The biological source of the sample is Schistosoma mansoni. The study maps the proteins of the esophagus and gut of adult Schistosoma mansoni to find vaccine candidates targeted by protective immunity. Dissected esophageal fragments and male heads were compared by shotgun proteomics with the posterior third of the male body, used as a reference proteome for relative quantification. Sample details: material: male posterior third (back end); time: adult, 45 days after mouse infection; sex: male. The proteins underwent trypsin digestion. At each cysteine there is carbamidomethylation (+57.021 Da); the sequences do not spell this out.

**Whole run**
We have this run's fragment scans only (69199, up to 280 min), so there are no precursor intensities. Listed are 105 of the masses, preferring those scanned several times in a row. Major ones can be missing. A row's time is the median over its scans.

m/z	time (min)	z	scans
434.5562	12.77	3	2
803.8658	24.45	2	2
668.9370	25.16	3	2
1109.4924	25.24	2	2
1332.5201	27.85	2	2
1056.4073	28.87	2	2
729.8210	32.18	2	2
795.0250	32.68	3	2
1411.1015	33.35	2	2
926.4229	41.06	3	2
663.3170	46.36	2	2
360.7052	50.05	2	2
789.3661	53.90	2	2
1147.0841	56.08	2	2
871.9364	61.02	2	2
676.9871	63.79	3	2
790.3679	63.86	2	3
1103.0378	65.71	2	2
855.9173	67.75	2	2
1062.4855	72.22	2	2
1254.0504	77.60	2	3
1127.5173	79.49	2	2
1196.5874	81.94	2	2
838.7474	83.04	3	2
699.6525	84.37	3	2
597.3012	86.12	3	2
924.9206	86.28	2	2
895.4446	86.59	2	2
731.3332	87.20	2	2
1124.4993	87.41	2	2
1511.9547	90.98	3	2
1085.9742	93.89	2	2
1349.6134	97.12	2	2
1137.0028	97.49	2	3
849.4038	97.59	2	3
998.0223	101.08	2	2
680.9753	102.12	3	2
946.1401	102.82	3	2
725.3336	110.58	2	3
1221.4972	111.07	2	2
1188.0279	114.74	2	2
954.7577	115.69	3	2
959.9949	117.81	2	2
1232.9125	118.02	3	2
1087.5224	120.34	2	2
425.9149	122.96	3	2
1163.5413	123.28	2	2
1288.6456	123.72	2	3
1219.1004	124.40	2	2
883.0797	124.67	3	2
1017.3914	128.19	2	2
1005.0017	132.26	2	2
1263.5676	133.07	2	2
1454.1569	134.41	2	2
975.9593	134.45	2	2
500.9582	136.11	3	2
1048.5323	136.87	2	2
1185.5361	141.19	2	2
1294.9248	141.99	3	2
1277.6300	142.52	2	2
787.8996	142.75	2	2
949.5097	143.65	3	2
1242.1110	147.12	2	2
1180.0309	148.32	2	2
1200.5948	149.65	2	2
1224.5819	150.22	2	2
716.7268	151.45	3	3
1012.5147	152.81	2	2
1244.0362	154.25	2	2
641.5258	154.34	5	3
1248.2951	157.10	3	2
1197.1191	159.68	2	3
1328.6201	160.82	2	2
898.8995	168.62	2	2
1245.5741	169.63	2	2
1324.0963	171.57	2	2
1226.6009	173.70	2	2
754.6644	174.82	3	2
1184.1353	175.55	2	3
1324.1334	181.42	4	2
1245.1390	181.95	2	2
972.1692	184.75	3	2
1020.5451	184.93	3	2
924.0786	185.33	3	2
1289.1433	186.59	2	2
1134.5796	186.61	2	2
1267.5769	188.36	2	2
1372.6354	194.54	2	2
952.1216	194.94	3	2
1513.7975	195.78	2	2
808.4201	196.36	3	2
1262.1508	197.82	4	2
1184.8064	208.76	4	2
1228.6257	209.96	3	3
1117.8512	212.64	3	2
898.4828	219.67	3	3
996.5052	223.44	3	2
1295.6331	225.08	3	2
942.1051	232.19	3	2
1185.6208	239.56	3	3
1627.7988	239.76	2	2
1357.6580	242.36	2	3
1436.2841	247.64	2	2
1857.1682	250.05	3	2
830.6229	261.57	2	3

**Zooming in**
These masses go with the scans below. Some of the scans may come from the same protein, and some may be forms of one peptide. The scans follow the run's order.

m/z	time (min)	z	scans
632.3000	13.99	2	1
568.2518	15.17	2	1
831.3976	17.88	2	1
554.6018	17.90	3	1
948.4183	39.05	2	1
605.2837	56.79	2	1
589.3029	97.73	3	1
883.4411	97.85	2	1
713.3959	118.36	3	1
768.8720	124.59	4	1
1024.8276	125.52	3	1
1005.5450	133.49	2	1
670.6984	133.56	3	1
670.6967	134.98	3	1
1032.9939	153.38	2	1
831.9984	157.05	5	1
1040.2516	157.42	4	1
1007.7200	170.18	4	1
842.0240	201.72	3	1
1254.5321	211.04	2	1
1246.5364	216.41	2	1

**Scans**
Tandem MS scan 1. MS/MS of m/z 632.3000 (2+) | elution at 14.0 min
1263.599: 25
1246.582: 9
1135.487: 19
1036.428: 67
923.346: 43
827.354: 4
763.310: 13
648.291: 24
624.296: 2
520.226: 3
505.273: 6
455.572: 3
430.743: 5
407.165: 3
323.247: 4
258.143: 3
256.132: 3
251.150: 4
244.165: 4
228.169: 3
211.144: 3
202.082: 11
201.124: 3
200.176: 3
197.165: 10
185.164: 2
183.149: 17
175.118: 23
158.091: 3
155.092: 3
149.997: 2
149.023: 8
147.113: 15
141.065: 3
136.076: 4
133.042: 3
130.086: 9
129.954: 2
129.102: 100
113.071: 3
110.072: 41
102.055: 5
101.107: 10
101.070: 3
Peak assignments:
175.118  y1
520.226  y4
648.291  y5
763.310  y6
923.346  y7
1036.428  y8
1135.487  y9
228.169  b2
158.091  y1-NH3
211.144  b2-NH3
323.247  b3-H2O
101.107  a1
200.176  a2
101.070  imm. Q
133.042  imm. C(cam)
Likeliest peptide: KVICDQCQGR
Certainty: 99%
Also possible: n/a

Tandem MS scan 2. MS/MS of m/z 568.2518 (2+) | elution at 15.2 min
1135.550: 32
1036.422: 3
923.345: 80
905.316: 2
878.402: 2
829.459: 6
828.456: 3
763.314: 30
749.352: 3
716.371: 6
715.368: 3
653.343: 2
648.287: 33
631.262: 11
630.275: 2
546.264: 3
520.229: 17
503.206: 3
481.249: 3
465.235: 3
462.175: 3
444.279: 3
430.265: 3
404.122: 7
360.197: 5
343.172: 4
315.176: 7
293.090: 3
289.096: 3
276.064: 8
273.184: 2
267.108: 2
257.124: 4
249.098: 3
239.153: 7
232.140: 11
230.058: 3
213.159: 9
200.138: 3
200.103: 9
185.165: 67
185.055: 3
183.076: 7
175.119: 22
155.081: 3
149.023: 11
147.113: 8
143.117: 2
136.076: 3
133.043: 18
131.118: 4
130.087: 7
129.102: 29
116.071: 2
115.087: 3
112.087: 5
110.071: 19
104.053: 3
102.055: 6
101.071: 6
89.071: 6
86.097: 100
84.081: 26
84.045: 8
Relative to scan 1, this peptide measures about 128.10 Da lighter. Recurring here: scan 1's y1, y4, y5, y6, y7 and y8.
Peak assignments:
175.119  y1
232.140  y2
360.197  y3
520.229  y4
648.287  y5
763.314  y6
923.345  y7
462.175  y7++
1036.422  y8
213.159  b2
343.172  y3-NH3
503.206  y4-NH3
631.262  y5-NH3
185.165  a2
276.064  int. CD
289.096  int. QC
404.122  int. CDQ
84.045  imm. Q-NH3
86.097  imm. L/I
101.071  imm. Q
112.087  imm. R-NH3
133.043  imm. C(cam)
Likeliest peptide: VICDQCQGR
Certainty: 99%
Also possible: n/a

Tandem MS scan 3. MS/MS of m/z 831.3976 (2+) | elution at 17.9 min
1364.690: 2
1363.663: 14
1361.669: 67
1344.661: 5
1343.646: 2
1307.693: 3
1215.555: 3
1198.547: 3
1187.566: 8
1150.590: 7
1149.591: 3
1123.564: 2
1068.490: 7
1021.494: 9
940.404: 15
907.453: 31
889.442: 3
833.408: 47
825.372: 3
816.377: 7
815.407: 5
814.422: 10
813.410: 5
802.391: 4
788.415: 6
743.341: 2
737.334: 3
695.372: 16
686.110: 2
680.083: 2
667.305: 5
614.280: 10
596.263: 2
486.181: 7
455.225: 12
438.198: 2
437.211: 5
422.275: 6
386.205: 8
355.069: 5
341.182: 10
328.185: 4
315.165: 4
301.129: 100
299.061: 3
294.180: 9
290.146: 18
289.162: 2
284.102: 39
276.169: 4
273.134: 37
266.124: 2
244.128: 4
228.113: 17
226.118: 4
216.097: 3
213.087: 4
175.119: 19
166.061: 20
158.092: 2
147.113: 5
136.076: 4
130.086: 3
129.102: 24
Peak assignments:
147.113  y1
294.180  y2
422.275  y3
695.372  y6
907.453  y8
1021.494  y9
1149.591  y10
1361.669  y12
301.129  b2
129.102  y1-H2O
130.086  y1-NH3
276.169  y2-H2O
889.442  y8-H2O
737.334  b6-H2O
273.134  a2
213.087  int. PD
244.128  int. DK
315.165  int. ADK
341.182  int. PDK
455.225  int. PDKN
486.181  int. PDSAD
614.280  int. PDSADK
667.305  int. PDKNPD
136.076  imm. Y
Likeliest peptide: YHPDKNPDSADKFK
Certainty: 99%
Also possible: n/a

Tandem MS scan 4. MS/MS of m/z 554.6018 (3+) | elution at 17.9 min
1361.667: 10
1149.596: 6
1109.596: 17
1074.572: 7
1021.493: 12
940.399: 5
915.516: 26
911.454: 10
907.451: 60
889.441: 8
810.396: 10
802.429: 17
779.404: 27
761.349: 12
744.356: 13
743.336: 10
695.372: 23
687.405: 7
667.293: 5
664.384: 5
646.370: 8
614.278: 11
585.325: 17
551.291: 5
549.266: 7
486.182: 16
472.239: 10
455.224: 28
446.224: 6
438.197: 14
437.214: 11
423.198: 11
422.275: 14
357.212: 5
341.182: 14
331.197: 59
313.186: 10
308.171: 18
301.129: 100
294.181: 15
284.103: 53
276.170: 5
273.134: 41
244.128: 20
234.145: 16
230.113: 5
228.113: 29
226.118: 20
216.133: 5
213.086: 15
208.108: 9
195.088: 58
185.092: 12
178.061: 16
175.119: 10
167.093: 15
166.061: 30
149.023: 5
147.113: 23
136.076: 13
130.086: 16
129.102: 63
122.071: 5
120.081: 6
Same neutral mass as scan 3, at another charge and at about the same time. The peaks in common include scan 3's y1, y2, y3, y6, y8, y9, y10 and y12.
Peak assignments:
147.113  y1
294.181  y2
422.275  y3
695.372  y6
810.396  y7
907.451  y8
1021.493  y9
1149.596  y10
1361.667  y12
301.129  b2
129.102  y1-H2O
130.086  y1-NH3
276.170  y2-H2O
889.441  y8-H2O
273.134  a2
341.182  int. PDK
455.224  int. PDKN
486.182  int. PDSAD
614.278  int. PDSADK
120.081  imm. F
136.076  imm. Y
Likeliest peptide: YHPDKNPDSADKFK
Certainty: 99%
Also possible: n/a
Probable second peptide in the scan: GHLDKLDPSK [z=2] - b2 195.088, y2 234.145, b3 308.171, y3 331.197, b4 423.198, y4 446.224, b5 551.291, y6 687.405, b7 779.404, y7 802.429, y8 915.516

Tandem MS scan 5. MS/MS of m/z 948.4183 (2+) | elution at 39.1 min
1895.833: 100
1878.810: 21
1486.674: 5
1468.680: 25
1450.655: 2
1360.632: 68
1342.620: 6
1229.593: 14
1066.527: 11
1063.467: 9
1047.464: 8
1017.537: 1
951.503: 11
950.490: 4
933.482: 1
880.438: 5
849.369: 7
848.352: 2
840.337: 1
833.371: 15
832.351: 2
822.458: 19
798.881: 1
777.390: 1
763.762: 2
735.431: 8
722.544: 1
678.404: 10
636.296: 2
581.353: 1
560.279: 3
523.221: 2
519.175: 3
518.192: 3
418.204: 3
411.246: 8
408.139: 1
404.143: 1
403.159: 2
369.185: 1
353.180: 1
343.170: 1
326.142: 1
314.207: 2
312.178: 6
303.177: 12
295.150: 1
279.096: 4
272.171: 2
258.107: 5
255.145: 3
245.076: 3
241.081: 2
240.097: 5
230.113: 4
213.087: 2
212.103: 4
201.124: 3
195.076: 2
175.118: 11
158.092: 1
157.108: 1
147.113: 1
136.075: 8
Peak assignments:
175.118  y1
272.171  y2
560.279  y5
833.371  y8
1047.464  y10
343.170  b3
849.369  b7
1063.467  b9
157.108  y1-H2O
158.092  y1-NH3
255.145  y2-NH3
369.185  y3-NH3
326.142  b3-NH3
832.351  b7-NH3
1895.833  precursor
136.075  imm. Y
Likeliest peptide: RGEVYEDVDGSESSNPR
Certainty: 90%
Also possible: n/a

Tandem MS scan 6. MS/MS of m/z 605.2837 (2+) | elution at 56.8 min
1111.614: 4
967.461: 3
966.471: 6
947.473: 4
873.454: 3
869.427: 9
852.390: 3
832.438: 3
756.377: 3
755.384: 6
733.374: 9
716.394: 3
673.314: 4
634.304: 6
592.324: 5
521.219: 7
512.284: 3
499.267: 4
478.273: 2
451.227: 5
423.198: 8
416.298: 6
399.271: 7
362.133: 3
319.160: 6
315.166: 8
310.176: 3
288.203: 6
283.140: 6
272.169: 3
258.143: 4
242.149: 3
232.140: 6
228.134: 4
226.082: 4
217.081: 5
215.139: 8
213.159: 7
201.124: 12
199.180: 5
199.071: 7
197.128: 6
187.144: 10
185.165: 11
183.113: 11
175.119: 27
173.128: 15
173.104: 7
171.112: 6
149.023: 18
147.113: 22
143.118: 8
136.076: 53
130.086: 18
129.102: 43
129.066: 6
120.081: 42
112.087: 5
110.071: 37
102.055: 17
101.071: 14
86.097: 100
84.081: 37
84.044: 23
Peak assignments:
175.119  y1
232.140  y2
478.273  y4
592.324  y5
755.384  y6
869.427  y7
966.471  y8
226.082  b2-H2O
102.055  a1
84.044  imm. E-H2O
112.087  imm. R-NH3
120.081  imm. F
136.076  imm. Y
Likeliest peptide: ENPNYNFVGR
Certainty: 99%
Also possible: n/a

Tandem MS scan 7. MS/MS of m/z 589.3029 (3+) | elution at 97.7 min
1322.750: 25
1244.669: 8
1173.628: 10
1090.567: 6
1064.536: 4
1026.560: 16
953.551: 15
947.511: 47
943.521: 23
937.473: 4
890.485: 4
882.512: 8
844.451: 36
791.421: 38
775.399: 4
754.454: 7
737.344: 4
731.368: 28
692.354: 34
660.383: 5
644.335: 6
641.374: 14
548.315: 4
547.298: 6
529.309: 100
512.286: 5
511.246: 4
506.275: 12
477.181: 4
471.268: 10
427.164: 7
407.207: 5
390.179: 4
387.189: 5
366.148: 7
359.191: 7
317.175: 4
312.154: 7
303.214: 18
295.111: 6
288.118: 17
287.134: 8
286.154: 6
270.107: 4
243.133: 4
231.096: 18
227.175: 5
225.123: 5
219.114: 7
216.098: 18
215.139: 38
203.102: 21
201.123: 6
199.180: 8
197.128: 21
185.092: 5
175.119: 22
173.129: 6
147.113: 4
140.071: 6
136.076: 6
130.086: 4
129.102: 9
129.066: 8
Peak assignments:
175.119  y1
303.214  y2
529.309  y4
644.335  y5
731.368  y6
844.451  y7
943.521  y8
243.133  b2
512.286  y4-NH3
1026.560  y9-CH4SO
1173.628  y10-CH4SO
1244.669  y11-CH4SO
225.123  b2-H2O
312.154  b3-H2O
511.246  b5-H2O
215.139  a2
287.134  int. SQA
366.148  int. AFM(ox)
Likeliest peptide: EISQAFM(ox)VLSDPEKR
Certainty: 90%
Also possible: n/a

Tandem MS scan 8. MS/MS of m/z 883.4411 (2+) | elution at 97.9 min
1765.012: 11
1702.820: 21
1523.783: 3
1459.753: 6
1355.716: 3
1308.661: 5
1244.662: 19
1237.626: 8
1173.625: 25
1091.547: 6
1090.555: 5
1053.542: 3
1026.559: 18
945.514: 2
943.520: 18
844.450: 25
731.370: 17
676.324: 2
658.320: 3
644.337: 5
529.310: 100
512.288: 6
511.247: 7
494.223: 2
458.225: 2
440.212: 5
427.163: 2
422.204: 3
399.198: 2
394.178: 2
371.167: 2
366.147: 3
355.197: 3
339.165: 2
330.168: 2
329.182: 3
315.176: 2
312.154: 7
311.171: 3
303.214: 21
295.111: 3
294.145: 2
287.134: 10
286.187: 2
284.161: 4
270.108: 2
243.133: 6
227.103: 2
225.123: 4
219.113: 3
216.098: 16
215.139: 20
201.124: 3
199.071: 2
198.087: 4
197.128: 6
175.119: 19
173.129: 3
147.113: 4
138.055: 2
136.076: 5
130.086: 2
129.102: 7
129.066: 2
The same neutral mass as scan 7, in a different charge state and at about the same time. Recurring here: that scan's b2, y1, y2, y4, y5, y6, y7 and y8.
Peak assignments:
175.119  y1
303.214  y2
529.310  y4
644.337  y5
731.370  y6
844.450  y7
943.520  y8
1090.555  y9
1237.626  y10
1308.661  y11
243.133  b2
330.168  b3
458.225  b4
676.324  b6
286.187  y2-NH3
512.288  y4-NH3
1026.559  y9-CH4SO
1173.625  y10-CH4SO
1244.662  y11-CH4SO
1459.753  y13-CH4SO
225.123  b2-H2O
312.154  b3-H2O
440.212  b4-H2O
511.247  b5-H2O
658.320  b6-H2O
215.139  a2
173.129  int. IS-CO
198.087  int. SQ-H2O
201.124  int. IS
216.098  int. SQ
219.113  int. AF
227.103  int. PE
287.134  int. SQA
295.111  int. FM(ox)
311.171  int. ISQ-H2O
329.182  int. ISQ
355.197  int. PEK
366.147  int. AFM(ox)
394.178  int. FM(ox)V
Likeliest peptide: EISQAFM(ox)VLSDPEKR
Certainty: 99%
Also possible: n/a

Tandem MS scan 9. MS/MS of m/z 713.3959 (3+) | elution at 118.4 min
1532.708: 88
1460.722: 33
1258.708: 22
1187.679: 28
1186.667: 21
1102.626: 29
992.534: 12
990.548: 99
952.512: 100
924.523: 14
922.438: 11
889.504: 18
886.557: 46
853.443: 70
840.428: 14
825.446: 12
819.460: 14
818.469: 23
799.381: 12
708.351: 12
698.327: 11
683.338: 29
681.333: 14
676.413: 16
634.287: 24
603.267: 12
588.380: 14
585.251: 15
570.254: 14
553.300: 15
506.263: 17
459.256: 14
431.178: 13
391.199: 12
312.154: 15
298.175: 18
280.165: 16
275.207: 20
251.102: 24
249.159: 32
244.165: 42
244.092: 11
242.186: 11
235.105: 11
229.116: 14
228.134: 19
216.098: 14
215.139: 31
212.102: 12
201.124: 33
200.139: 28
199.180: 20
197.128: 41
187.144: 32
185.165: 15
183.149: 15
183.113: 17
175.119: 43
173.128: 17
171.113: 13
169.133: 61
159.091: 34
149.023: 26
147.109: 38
Peak assignments:
275.207  y2
588.380  y5
818.469  y7
889.504  y8
990.548  y9
1186.667  y11
570.254  b4
683.338  b5
853.443  b7
952.512  b8
825.446  a7
924.523  a8
280.165  int. PVT-H2O
298.175  int. PVT
431.178  int. TEAE
1187.679  y11 isotope
Likeliest peptide: KYYDLLGVPVTATEAEIKK
Certainty: 99%
Also possible: n/a

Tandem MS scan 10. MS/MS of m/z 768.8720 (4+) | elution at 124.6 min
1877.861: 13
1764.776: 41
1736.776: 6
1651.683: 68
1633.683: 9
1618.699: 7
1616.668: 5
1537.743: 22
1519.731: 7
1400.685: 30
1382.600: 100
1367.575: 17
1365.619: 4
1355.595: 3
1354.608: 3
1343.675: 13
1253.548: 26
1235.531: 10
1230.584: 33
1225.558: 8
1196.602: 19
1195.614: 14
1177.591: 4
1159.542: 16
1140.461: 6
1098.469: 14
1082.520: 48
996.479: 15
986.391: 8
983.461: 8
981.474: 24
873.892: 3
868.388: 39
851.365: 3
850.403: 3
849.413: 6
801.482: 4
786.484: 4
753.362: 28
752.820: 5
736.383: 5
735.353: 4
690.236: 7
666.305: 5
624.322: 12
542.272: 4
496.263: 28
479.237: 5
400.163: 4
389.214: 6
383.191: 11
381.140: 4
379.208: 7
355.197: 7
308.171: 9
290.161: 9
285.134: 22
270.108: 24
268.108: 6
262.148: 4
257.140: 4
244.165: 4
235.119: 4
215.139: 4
Peak assignments:
262.148  y2
496.263  y4
624.322  y5
753.362  y6
868.388  y7
981.474  y8
1082.520  y9
1195.614  y10
285.134  b2
400.163  b3
986.391  b8
1140.461  b10
1253.548  b11
1382.600  b12
1651.683  b15
1764.776  b16
1877.861  b17
479.237  y4-NH3
735.353  y6-H2O
851.365  y7-NH3
1177.591  y10-H2O
1235.531  b11-H2O
1633.683  b15-H2O
873.892  b16-H2O++
257.140  a2
1225.558  a11
1736.776  a16
215.139  int. IT
235.119  int. PH
270.108  int. PGD
383.191  int. PGDL
Likeliest peptide: FHDEGDREPGLEPGDLIITLDEQPHSR
Certainty: 99%
Also possible: n/a

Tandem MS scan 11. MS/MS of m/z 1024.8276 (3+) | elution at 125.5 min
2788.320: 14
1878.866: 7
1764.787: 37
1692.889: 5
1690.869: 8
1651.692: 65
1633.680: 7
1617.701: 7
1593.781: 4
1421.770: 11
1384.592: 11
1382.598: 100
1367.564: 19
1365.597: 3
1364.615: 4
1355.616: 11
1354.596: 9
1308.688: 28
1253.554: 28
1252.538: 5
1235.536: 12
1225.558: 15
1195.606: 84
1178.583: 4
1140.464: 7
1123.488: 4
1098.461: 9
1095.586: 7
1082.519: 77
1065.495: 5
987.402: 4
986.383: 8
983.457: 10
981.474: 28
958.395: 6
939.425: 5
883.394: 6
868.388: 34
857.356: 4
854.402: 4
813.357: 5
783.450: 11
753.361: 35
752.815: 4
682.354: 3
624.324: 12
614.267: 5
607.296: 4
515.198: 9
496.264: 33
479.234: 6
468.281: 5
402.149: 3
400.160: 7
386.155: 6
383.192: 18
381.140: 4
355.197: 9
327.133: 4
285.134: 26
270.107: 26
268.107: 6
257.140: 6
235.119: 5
The same neutral mass as scan 10, at another charge. Shared peaks include that scan's b16, y4, y5, y6, y7, y8, y9 and y10.
Peak assignments:
496.264  y4
624.324  y5
753.361  y6
868.388  y7
981.474  y8
1082.519  y9
1195.606  y10
1308.688  y11
1421.770  y12
1690.869  y15
2788.320  y25
285.134  b2
400.160  b3
857.356  b7
986.383  b8
1140.464  b10
1253.554  b11
1382.598  b12
1651.692  b15
1764.787  b16
939.425  b17++
479.234  y4-NH3
607.296  y5-NH3
1065.495  y9-NH3
1178.583  y10-NH3
1235.536  b11-H2O
1633.680  b15-H2O
257.140  a2
958.395  a8
1225.558  a11
1354.596  a12
235.119  int. PH
270.107  int. PGD
383.192  int. PGDL
Likeliest peptide: FHDEGDREPGLEPGDLIITLDEQPHSR
Certainty: 99%
Also possible: n/a

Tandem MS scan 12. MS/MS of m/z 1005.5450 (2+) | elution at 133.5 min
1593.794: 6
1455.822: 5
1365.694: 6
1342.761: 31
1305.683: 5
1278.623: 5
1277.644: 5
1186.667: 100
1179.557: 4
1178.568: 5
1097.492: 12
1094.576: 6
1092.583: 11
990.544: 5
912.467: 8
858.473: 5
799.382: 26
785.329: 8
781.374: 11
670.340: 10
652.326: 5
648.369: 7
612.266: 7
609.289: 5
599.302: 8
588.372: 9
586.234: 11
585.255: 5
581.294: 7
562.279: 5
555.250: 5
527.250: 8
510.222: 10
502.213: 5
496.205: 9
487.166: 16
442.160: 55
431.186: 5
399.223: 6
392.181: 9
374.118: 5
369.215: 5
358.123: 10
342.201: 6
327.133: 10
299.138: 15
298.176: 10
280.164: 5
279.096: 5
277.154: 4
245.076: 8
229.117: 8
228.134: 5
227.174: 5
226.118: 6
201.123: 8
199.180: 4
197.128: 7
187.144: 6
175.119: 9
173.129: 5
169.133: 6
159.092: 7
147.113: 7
Relative to scan 9, this peptide measures about 128.09 Da lighter. Shared peaks include that scan's y5, y9 and y11. Shifted by that mass: that scan's b4 to 442.160 (b3 here), b5 to 555.250 (b4 here), y2 to 147.113 (y1 here).
Peak assignments:
147.113  y1
588.372  y5
990.544  y9
1186.667  y11
1342.761  y13
327.133  b2
442.160  b3
555.250  b4
299.138  a2
527.250  a4
280.164  int. PVT-H2O
298.176  int. PVT
342.201  int. DLL
369.215  int. PVTA
392.181  int. YDL
399.223  int. DLLG
599.302  int. PVTATE
Likeliest peptide: YYDLLGVPVTATEAEIKK
Certainty: 90%
Also possible: n/a

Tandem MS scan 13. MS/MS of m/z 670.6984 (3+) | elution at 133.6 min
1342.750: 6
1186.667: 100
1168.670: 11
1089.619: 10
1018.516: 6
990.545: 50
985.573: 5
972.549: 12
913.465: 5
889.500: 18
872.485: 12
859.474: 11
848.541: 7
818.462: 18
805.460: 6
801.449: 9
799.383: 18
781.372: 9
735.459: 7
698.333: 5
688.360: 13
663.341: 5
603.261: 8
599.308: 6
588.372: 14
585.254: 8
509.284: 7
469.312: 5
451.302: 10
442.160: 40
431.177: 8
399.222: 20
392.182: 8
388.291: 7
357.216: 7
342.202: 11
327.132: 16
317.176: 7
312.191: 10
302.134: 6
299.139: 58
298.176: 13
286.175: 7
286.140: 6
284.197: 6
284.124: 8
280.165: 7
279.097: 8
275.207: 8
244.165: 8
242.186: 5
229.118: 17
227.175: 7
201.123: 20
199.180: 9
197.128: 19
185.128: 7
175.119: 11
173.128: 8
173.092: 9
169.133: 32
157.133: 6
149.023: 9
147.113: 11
The same neutral mass as scan 12, in a different charge state and at about the same time. Shared peaks include that scan's b2, b3, y1, y5, y9, y11 and y13.
Peak assignments:
147.113  y1
275.207  y2
388.291  y3
588.372  y5
818.462  y7
889.500  y8
990.545  y9
1089.619  y10
1186.667  y11
1342.750  y13
327.132  b2
442.160  b3
286.175  y5-NH3++
1168.670  y11-H2O
299.139  a2
169.133  int. VP-CO
173.092  int. TA
173.128  int. VT-CO
197.128  int. VP
199.180  int. LL-CO
201.123  int. VT
227.175  int. LL
229.118  int. DL
242.186  int. IK
279.097  int. YD
280.165  int. PVT-H2O
284.124  int. ATE-H2O
284.197  int. LLG
298.176  int. PVT
302.134  int. ATE
342.202  int. DLL
392.182  int. YDL
399.222  int. DLLG
431.177  int. TEAE
Likeliest peptide: YYDLLGVPVTATEAEIKK
Certainty: 99%
Also possible: n/a

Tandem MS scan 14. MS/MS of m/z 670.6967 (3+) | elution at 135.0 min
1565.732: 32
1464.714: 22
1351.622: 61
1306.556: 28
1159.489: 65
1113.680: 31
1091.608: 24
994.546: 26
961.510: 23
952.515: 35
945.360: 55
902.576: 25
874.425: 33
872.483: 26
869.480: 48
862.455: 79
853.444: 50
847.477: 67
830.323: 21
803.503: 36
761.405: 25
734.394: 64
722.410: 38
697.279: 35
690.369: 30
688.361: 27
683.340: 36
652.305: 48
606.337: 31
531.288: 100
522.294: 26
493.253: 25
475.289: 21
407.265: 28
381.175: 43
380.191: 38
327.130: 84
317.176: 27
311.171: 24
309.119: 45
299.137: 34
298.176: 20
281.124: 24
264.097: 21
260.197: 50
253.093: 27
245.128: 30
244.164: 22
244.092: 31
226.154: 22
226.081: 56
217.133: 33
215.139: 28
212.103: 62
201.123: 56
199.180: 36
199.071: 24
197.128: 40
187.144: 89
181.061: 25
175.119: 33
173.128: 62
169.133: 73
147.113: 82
Compared with scan 9, this peptide measures about 128.10 Da lighter. Recurring here: scan 9's b5, b7 and b8. Moved by the same mass: that scan's y2 to 147.113 (y1 here), y7 to 690.369 (y6 here), y8 to 761.405 (y7 here), y9 to 862.455 (y8 here).
Peak assignments:
147.113  y1
260.197  y2
690.369  y6
761.405  y7
862.455  y8
961.510  y9
683.340  b5
853.444  b7
952.515  b8
Likeliest peptide: KYYDLLGVPVTATEAEIK
Certainty: 99%
Also possible: n/a
Probable second peptide in the scan: ENTVTIDDDHFTVDFIK [z=3] - b2 244.092, y3 407.265, y4 522.294, y6 722.410, y7 869.480, y11 1351.622

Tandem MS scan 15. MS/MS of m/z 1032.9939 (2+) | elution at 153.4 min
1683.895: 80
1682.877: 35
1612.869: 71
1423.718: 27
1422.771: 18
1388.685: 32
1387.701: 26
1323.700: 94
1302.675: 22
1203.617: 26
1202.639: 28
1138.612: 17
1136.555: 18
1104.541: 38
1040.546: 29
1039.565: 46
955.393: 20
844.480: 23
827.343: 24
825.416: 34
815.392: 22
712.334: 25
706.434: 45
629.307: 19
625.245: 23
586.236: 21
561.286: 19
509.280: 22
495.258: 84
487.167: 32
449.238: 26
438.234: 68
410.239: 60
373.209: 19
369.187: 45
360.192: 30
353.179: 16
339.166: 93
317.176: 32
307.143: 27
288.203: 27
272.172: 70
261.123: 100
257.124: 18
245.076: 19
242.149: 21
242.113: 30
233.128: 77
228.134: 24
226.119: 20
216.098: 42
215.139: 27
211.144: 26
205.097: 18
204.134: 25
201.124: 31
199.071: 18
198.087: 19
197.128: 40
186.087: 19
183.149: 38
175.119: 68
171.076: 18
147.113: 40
Peak assignments:
147.113  y1
307.143  y2
625.245  y5
827.343  y7
955.393  y8
712.334  y12++
339.166  b3
438.234  b4
495.258  b5
1423.718  b13-NH3
197.128  a2
410.239  a4
Likeliest peptide: (pyro)-QLNVGFVQQIQTTCSACK
Certainty: 99%
Also possible: n/a

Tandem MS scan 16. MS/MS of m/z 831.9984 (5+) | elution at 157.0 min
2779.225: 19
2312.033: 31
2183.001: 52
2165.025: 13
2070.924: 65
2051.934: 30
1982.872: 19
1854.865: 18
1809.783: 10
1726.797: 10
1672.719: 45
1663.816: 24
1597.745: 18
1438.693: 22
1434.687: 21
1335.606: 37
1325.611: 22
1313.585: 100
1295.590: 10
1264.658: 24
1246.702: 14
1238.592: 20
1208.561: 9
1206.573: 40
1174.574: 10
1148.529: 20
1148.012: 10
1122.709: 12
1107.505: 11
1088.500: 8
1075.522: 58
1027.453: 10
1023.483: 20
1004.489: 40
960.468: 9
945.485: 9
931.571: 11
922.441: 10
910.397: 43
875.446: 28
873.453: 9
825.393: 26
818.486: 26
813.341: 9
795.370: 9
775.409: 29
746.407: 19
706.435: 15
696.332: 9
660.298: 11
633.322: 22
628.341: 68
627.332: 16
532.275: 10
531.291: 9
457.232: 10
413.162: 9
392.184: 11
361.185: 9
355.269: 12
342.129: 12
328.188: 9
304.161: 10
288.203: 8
Peak assignments:
304.161  y2
825.393  y6
1313.585  y10
1672.719  y13
1809.783  y14
2051.934  y16
2779.225  y23
355.269  b3
1264.658  b11
342.129  int. PED
Likeliest peptide: KLLPPPTCIEDIPEDAESVELHPFDPEFDHQQQER
Certainty: 90%
Also possible: n/a

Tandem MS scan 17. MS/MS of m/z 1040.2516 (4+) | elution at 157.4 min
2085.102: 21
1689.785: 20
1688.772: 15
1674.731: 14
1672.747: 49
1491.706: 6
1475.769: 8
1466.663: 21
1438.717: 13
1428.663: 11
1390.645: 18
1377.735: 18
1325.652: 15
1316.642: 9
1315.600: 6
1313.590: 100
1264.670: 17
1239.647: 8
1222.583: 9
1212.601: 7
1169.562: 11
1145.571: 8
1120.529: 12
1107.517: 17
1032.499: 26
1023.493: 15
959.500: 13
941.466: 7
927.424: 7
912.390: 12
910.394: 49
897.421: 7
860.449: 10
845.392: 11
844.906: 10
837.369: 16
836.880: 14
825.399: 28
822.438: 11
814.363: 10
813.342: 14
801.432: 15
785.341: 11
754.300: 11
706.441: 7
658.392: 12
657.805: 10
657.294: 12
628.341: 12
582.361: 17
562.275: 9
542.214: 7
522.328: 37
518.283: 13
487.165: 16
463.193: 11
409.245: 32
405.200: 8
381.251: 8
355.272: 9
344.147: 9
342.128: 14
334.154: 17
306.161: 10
Peak assignments:
825.399  y6
1313.590  y10
657.294  y10++
1672.747  y13
836.880  y13++
355.272  b3
1264.670  b11
1377.735  b12
342.128  int. PED
542.214  int. PEDAE
Likeliest peptide: KLLPPPTCIEDIPEDAESVELHPFDPEFDHQQQER selected as M+2
Certainty: 60%
Also possible: anything else (40%)

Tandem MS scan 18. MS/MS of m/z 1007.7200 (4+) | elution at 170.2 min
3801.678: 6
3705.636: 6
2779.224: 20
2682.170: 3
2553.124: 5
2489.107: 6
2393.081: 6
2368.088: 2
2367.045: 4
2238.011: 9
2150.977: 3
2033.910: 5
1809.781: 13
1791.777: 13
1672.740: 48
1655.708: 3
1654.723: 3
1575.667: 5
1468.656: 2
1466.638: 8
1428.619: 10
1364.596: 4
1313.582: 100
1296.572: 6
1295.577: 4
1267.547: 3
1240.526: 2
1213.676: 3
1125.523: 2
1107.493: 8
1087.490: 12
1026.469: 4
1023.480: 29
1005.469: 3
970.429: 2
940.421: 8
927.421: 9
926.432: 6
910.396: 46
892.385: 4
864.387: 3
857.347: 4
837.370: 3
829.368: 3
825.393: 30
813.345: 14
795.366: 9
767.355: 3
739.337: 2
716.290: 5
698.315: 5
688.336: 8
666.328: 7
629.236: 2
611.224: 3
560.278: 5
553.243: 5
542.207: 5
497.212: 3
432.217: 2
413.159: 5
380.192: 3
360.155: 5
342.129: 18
Against scan 16, the neutral mass is about 128.10 Da lighter. Recurring here: scan 16's y6, y10, y13, y14 and y23.
Peak assignments:
432.217  y3
560.278  y4
688.336  y5
825.393  y6
940.421  y7
1087.490  y8
1313.582  y10
1428.619  y11
1575.667  y12
1672.740  y13
1809.781  y14
1026.469  y16++
2150.977  y17
2238.011  y18
2367.045  y19
2553.124  y21
2682.170  y22
2779.224  y23
3801.678  y32
1295.577  y10-H2O
1296.572  y10-NH3
1654.723  y13-H2O
1655.708  y13-NH3
1791.777  y14-H2O
2033.910  y16-H2O
342.129  int. PED
360.155  int. PFD
380.192  int. ELH
497.212  int. HPFD
542.207  int. PEDAE
553.243  int. PPPTC
629.236  int. PEDAES
666.328  int. PPPTCI
698.315  int. PPTCIE
716.290  int. PTCIED
Likeliest peptide: LLPPPTCIEDIPEDAESVELHPFDPEFDHQQQER
Certainty: 99%
Also possible: n/a

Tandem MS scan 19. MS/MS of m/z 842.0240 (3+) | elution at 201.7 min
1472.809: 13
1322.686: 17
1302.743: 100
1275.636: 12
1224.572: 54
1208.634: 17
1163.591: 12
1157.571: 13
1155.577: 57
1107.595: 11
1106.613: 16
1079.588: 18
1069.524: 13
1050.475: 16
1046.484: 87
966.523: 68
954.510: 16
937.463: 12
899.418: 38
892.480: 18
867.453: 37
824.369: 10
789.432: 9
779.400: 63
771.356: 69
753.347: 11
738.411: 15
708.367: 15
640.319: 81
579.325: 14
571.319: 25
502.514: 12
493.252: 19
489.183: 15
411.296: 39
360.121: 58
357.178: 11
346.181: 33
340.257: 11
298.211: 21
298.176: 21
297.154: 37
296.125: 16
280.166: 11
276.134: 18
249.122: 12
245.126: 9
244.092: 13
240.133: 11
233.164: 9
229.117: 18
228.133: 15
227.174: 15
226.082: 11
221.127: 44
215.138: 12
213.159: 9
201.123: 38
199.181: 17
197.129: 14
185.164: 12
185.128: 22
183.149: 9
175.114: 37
Peak assignments:
346.181  y4
493.252  y5
640.319  y6
771.356  y7
899.418  y8
1046.484  y9
244.092  b3
226.082  b3-H2O
360.121  int. DPM(ox)
Likeliest peptide: EGGVESGGM(ox)ADPM(ox)DIFQMFFGGGR
Certainty: 90%
Also possible: n/a

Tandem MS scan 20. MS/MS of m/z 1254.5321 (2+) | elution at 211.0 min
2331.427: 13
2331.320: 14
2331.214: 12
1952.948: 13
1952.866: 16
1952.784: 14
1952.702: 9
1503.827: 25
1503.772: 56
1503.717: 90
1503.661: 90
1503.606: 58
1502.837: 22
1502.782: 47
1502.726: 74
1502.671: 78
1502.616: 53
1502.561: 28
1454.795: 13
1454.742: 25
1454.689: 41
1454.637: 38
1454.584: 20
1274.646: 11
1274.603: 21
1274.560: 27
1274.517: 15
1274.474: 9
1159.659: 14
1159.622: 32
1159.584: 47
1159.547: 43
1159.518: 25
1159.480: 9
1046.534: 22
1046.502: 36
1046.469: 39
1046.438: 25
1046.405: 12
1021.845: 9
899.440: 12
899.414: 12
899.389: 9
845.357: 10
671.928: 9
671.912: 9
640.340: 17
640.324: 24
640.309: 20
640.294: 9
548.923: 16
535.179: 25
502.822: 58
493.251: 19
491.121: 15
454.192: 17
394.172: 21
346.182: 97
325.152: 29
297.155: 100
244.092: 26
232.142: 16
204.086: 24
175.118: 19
Against scan 19, the neutral mass is about 16.00 Da lighter. Recurring here: that scan's b3, y4, y5, y6, y8 and y9.
Peak assignments:
175.118  y1
232.142  y2
346.182  y4
493.251  y5
640.324  y6
899.414  y8
1046.502  y9
1159.584  y10
1274.603  y11
1502.671  y13
244.092  b3
325.152  b4-H2O
454.192  b5-H2O
Likeliest peptide: EGGVESGGM(ox)ADPMDIFQMFFGGGR
Certainty: 90%
Also possible: n/a

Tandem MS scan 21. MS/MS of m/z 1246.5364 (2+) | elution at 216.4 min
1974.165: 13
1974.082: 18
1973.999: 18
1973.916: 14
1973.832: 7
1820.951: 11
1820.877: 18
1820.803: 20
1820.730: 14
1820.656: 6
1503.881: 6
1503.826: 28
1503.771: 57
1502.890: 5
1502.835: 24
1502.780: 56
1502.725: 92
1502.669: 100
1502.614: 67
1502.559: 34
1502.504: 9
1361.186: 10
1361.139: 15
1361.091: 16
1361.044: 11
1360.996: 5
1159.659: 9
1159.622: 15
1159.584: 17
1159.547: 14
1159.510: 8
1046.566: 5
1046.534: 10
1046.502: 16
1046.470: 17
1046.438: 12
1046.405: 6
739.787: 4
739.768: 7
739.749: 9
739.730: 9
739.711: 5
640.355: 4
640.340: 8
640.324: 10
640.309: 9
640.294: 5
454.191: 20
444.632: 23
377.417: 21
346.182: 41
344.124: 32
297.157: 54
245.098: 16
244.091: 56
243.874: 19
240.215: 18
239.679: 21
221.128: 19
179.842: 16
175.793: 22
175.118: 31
Compared with scan 20, this peptide measures about 15.99 Da lighter. The peaks in common include that scan's b3, y1, y4, y6, y9, y10 and y13.
Peak assignments:
175.118  y1
346.182  y4
640.324  y6
1046.502  y9
1159.584  y10
1502.669  y13
244.091  b3
454.191  b5-H2O
344.124  int. DPM
Likeliest peptide: EGGVESGGMADPMDIFQMFFGGGR
Certainty: 90%
Also possible: n/a

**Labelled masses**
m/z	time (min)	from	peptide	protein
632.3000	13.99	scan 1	KVICDQCQGR	Putative hsp40, subfamily A, members 1,2,4 (G4V805)
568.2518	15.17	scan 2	VICDQCQGR	Putative hsp40, subfamily A, members 1,2,4 (G4V805)
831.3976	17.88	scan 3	YHPDKNPDSADKFK	Putative hsp40, subfamily A, members 1,2,4 (G4V805)
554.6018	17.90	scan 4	YHPDKNPDSADKFK	Putative hsp40, subfamily A, members 1,2,4 (G4V805)
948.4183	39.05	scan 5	RGEVYEDVDGSESSNPR	Putative hsp40, subfamily A, members 1,2,4 (G4V805)
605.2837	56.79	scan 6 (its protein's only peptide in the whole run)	ENPNYNFVGR	Kh-domain rna binding protein-related (A0A3Q0KSY4) (rests on one peptide)
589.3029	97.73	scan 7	EISQAFM(ox)VLSDPEKR	Putative hsp40, subfamily A, members 1,2,4 (G4V805)
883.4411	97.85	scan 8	EISQAFM(ox)VLSDPEKR	Putative hsp40, subfamily A, members 1,2,4 (G4V805)
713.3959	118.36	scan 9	KYYDLLGVPVTATEAEIKK	Putative hsp40, subfamily A, members 1,2,4 (G4V805)
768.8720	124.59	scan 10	FHDEGDREPGLEPGDLIITLDEQPHSR	Putative hsp40, subfamily A, members 1,2,4 (G4V805)
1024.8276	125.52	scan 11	FHDEGDREPGLEPGDLIITLDEQPHSR	Putative hsp40, subfamily A, members 1,2,4 (G4V805)
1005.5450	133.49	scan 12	YYDLLGVPVTATEAEIKK	Putative hsp40, subfamily A, members 1,2,4 (G4V805)
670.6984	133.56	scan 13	YYDLLGVPVTATEAEIKK	Putative hsp40, subfamily A, members 1,2,4 (G4V805)
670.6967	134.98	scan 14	KYYDLLGVPVTATEAEIK	Putative hsp40, subfamily A, members 1,2,4 (G4V805)
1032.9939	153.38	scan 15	(pyro)-QLNVGFVQQIQTTCSACK	Putative hsp40, subfamily A, members 1,2,4 (G4V805)
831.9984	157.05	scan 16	KLLPPPTCIEDIPEDAESVELHPFDPEFDHQQQER	Putative hsp40, subfamily A, members 1,2,4 (G4V805)
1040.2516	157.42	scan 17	KLLPPPTCIEDIPEDAESVELHPFDPEFDHQQQER selected as M+2 (uncertain)	Putative hsp40, subfamily A, members 1,2,4 (G4V805), if the peptide is right
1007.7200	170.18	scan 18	LLPPPTCIEDIPEDAESVELHPFDPEFDHQQQER	Putative hsp40, subfamily A, members 1,2,4 (G4V805)
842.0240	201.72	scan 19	EGGVESGGM(ox)ADPM(ox)DIFQMFFGGGR	Putative hsp40, subfamily A, members 1,2,4 (G4V805)
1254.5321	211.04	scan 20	EGGVESGGM(ox)ADPMDIFQMFFGGGR	Putative hsp40, subfamily A, members 1,2,4 (G4V805)
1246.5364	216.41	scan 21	EGGVESGGMADPMDIFQMFFGGGR	Putative hsp40, subfamily A, members 1,2,4 (G4V805)

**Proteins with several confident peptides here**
- Scans 1, 2, 3, 4, 5, 7, 8, 9, 10, 11, 12, 13, 14, 15, 16, 18, 19, 20 and 21: 13 peptides of Putative hsp40, subfamily A, members 1,2,4 (G4V805). These scans cover residues 6-24, 33-61, 74-97, 131-140, 164-181, 224-250 and 344-395 of its 401 residues. Scan 17 may belong here too.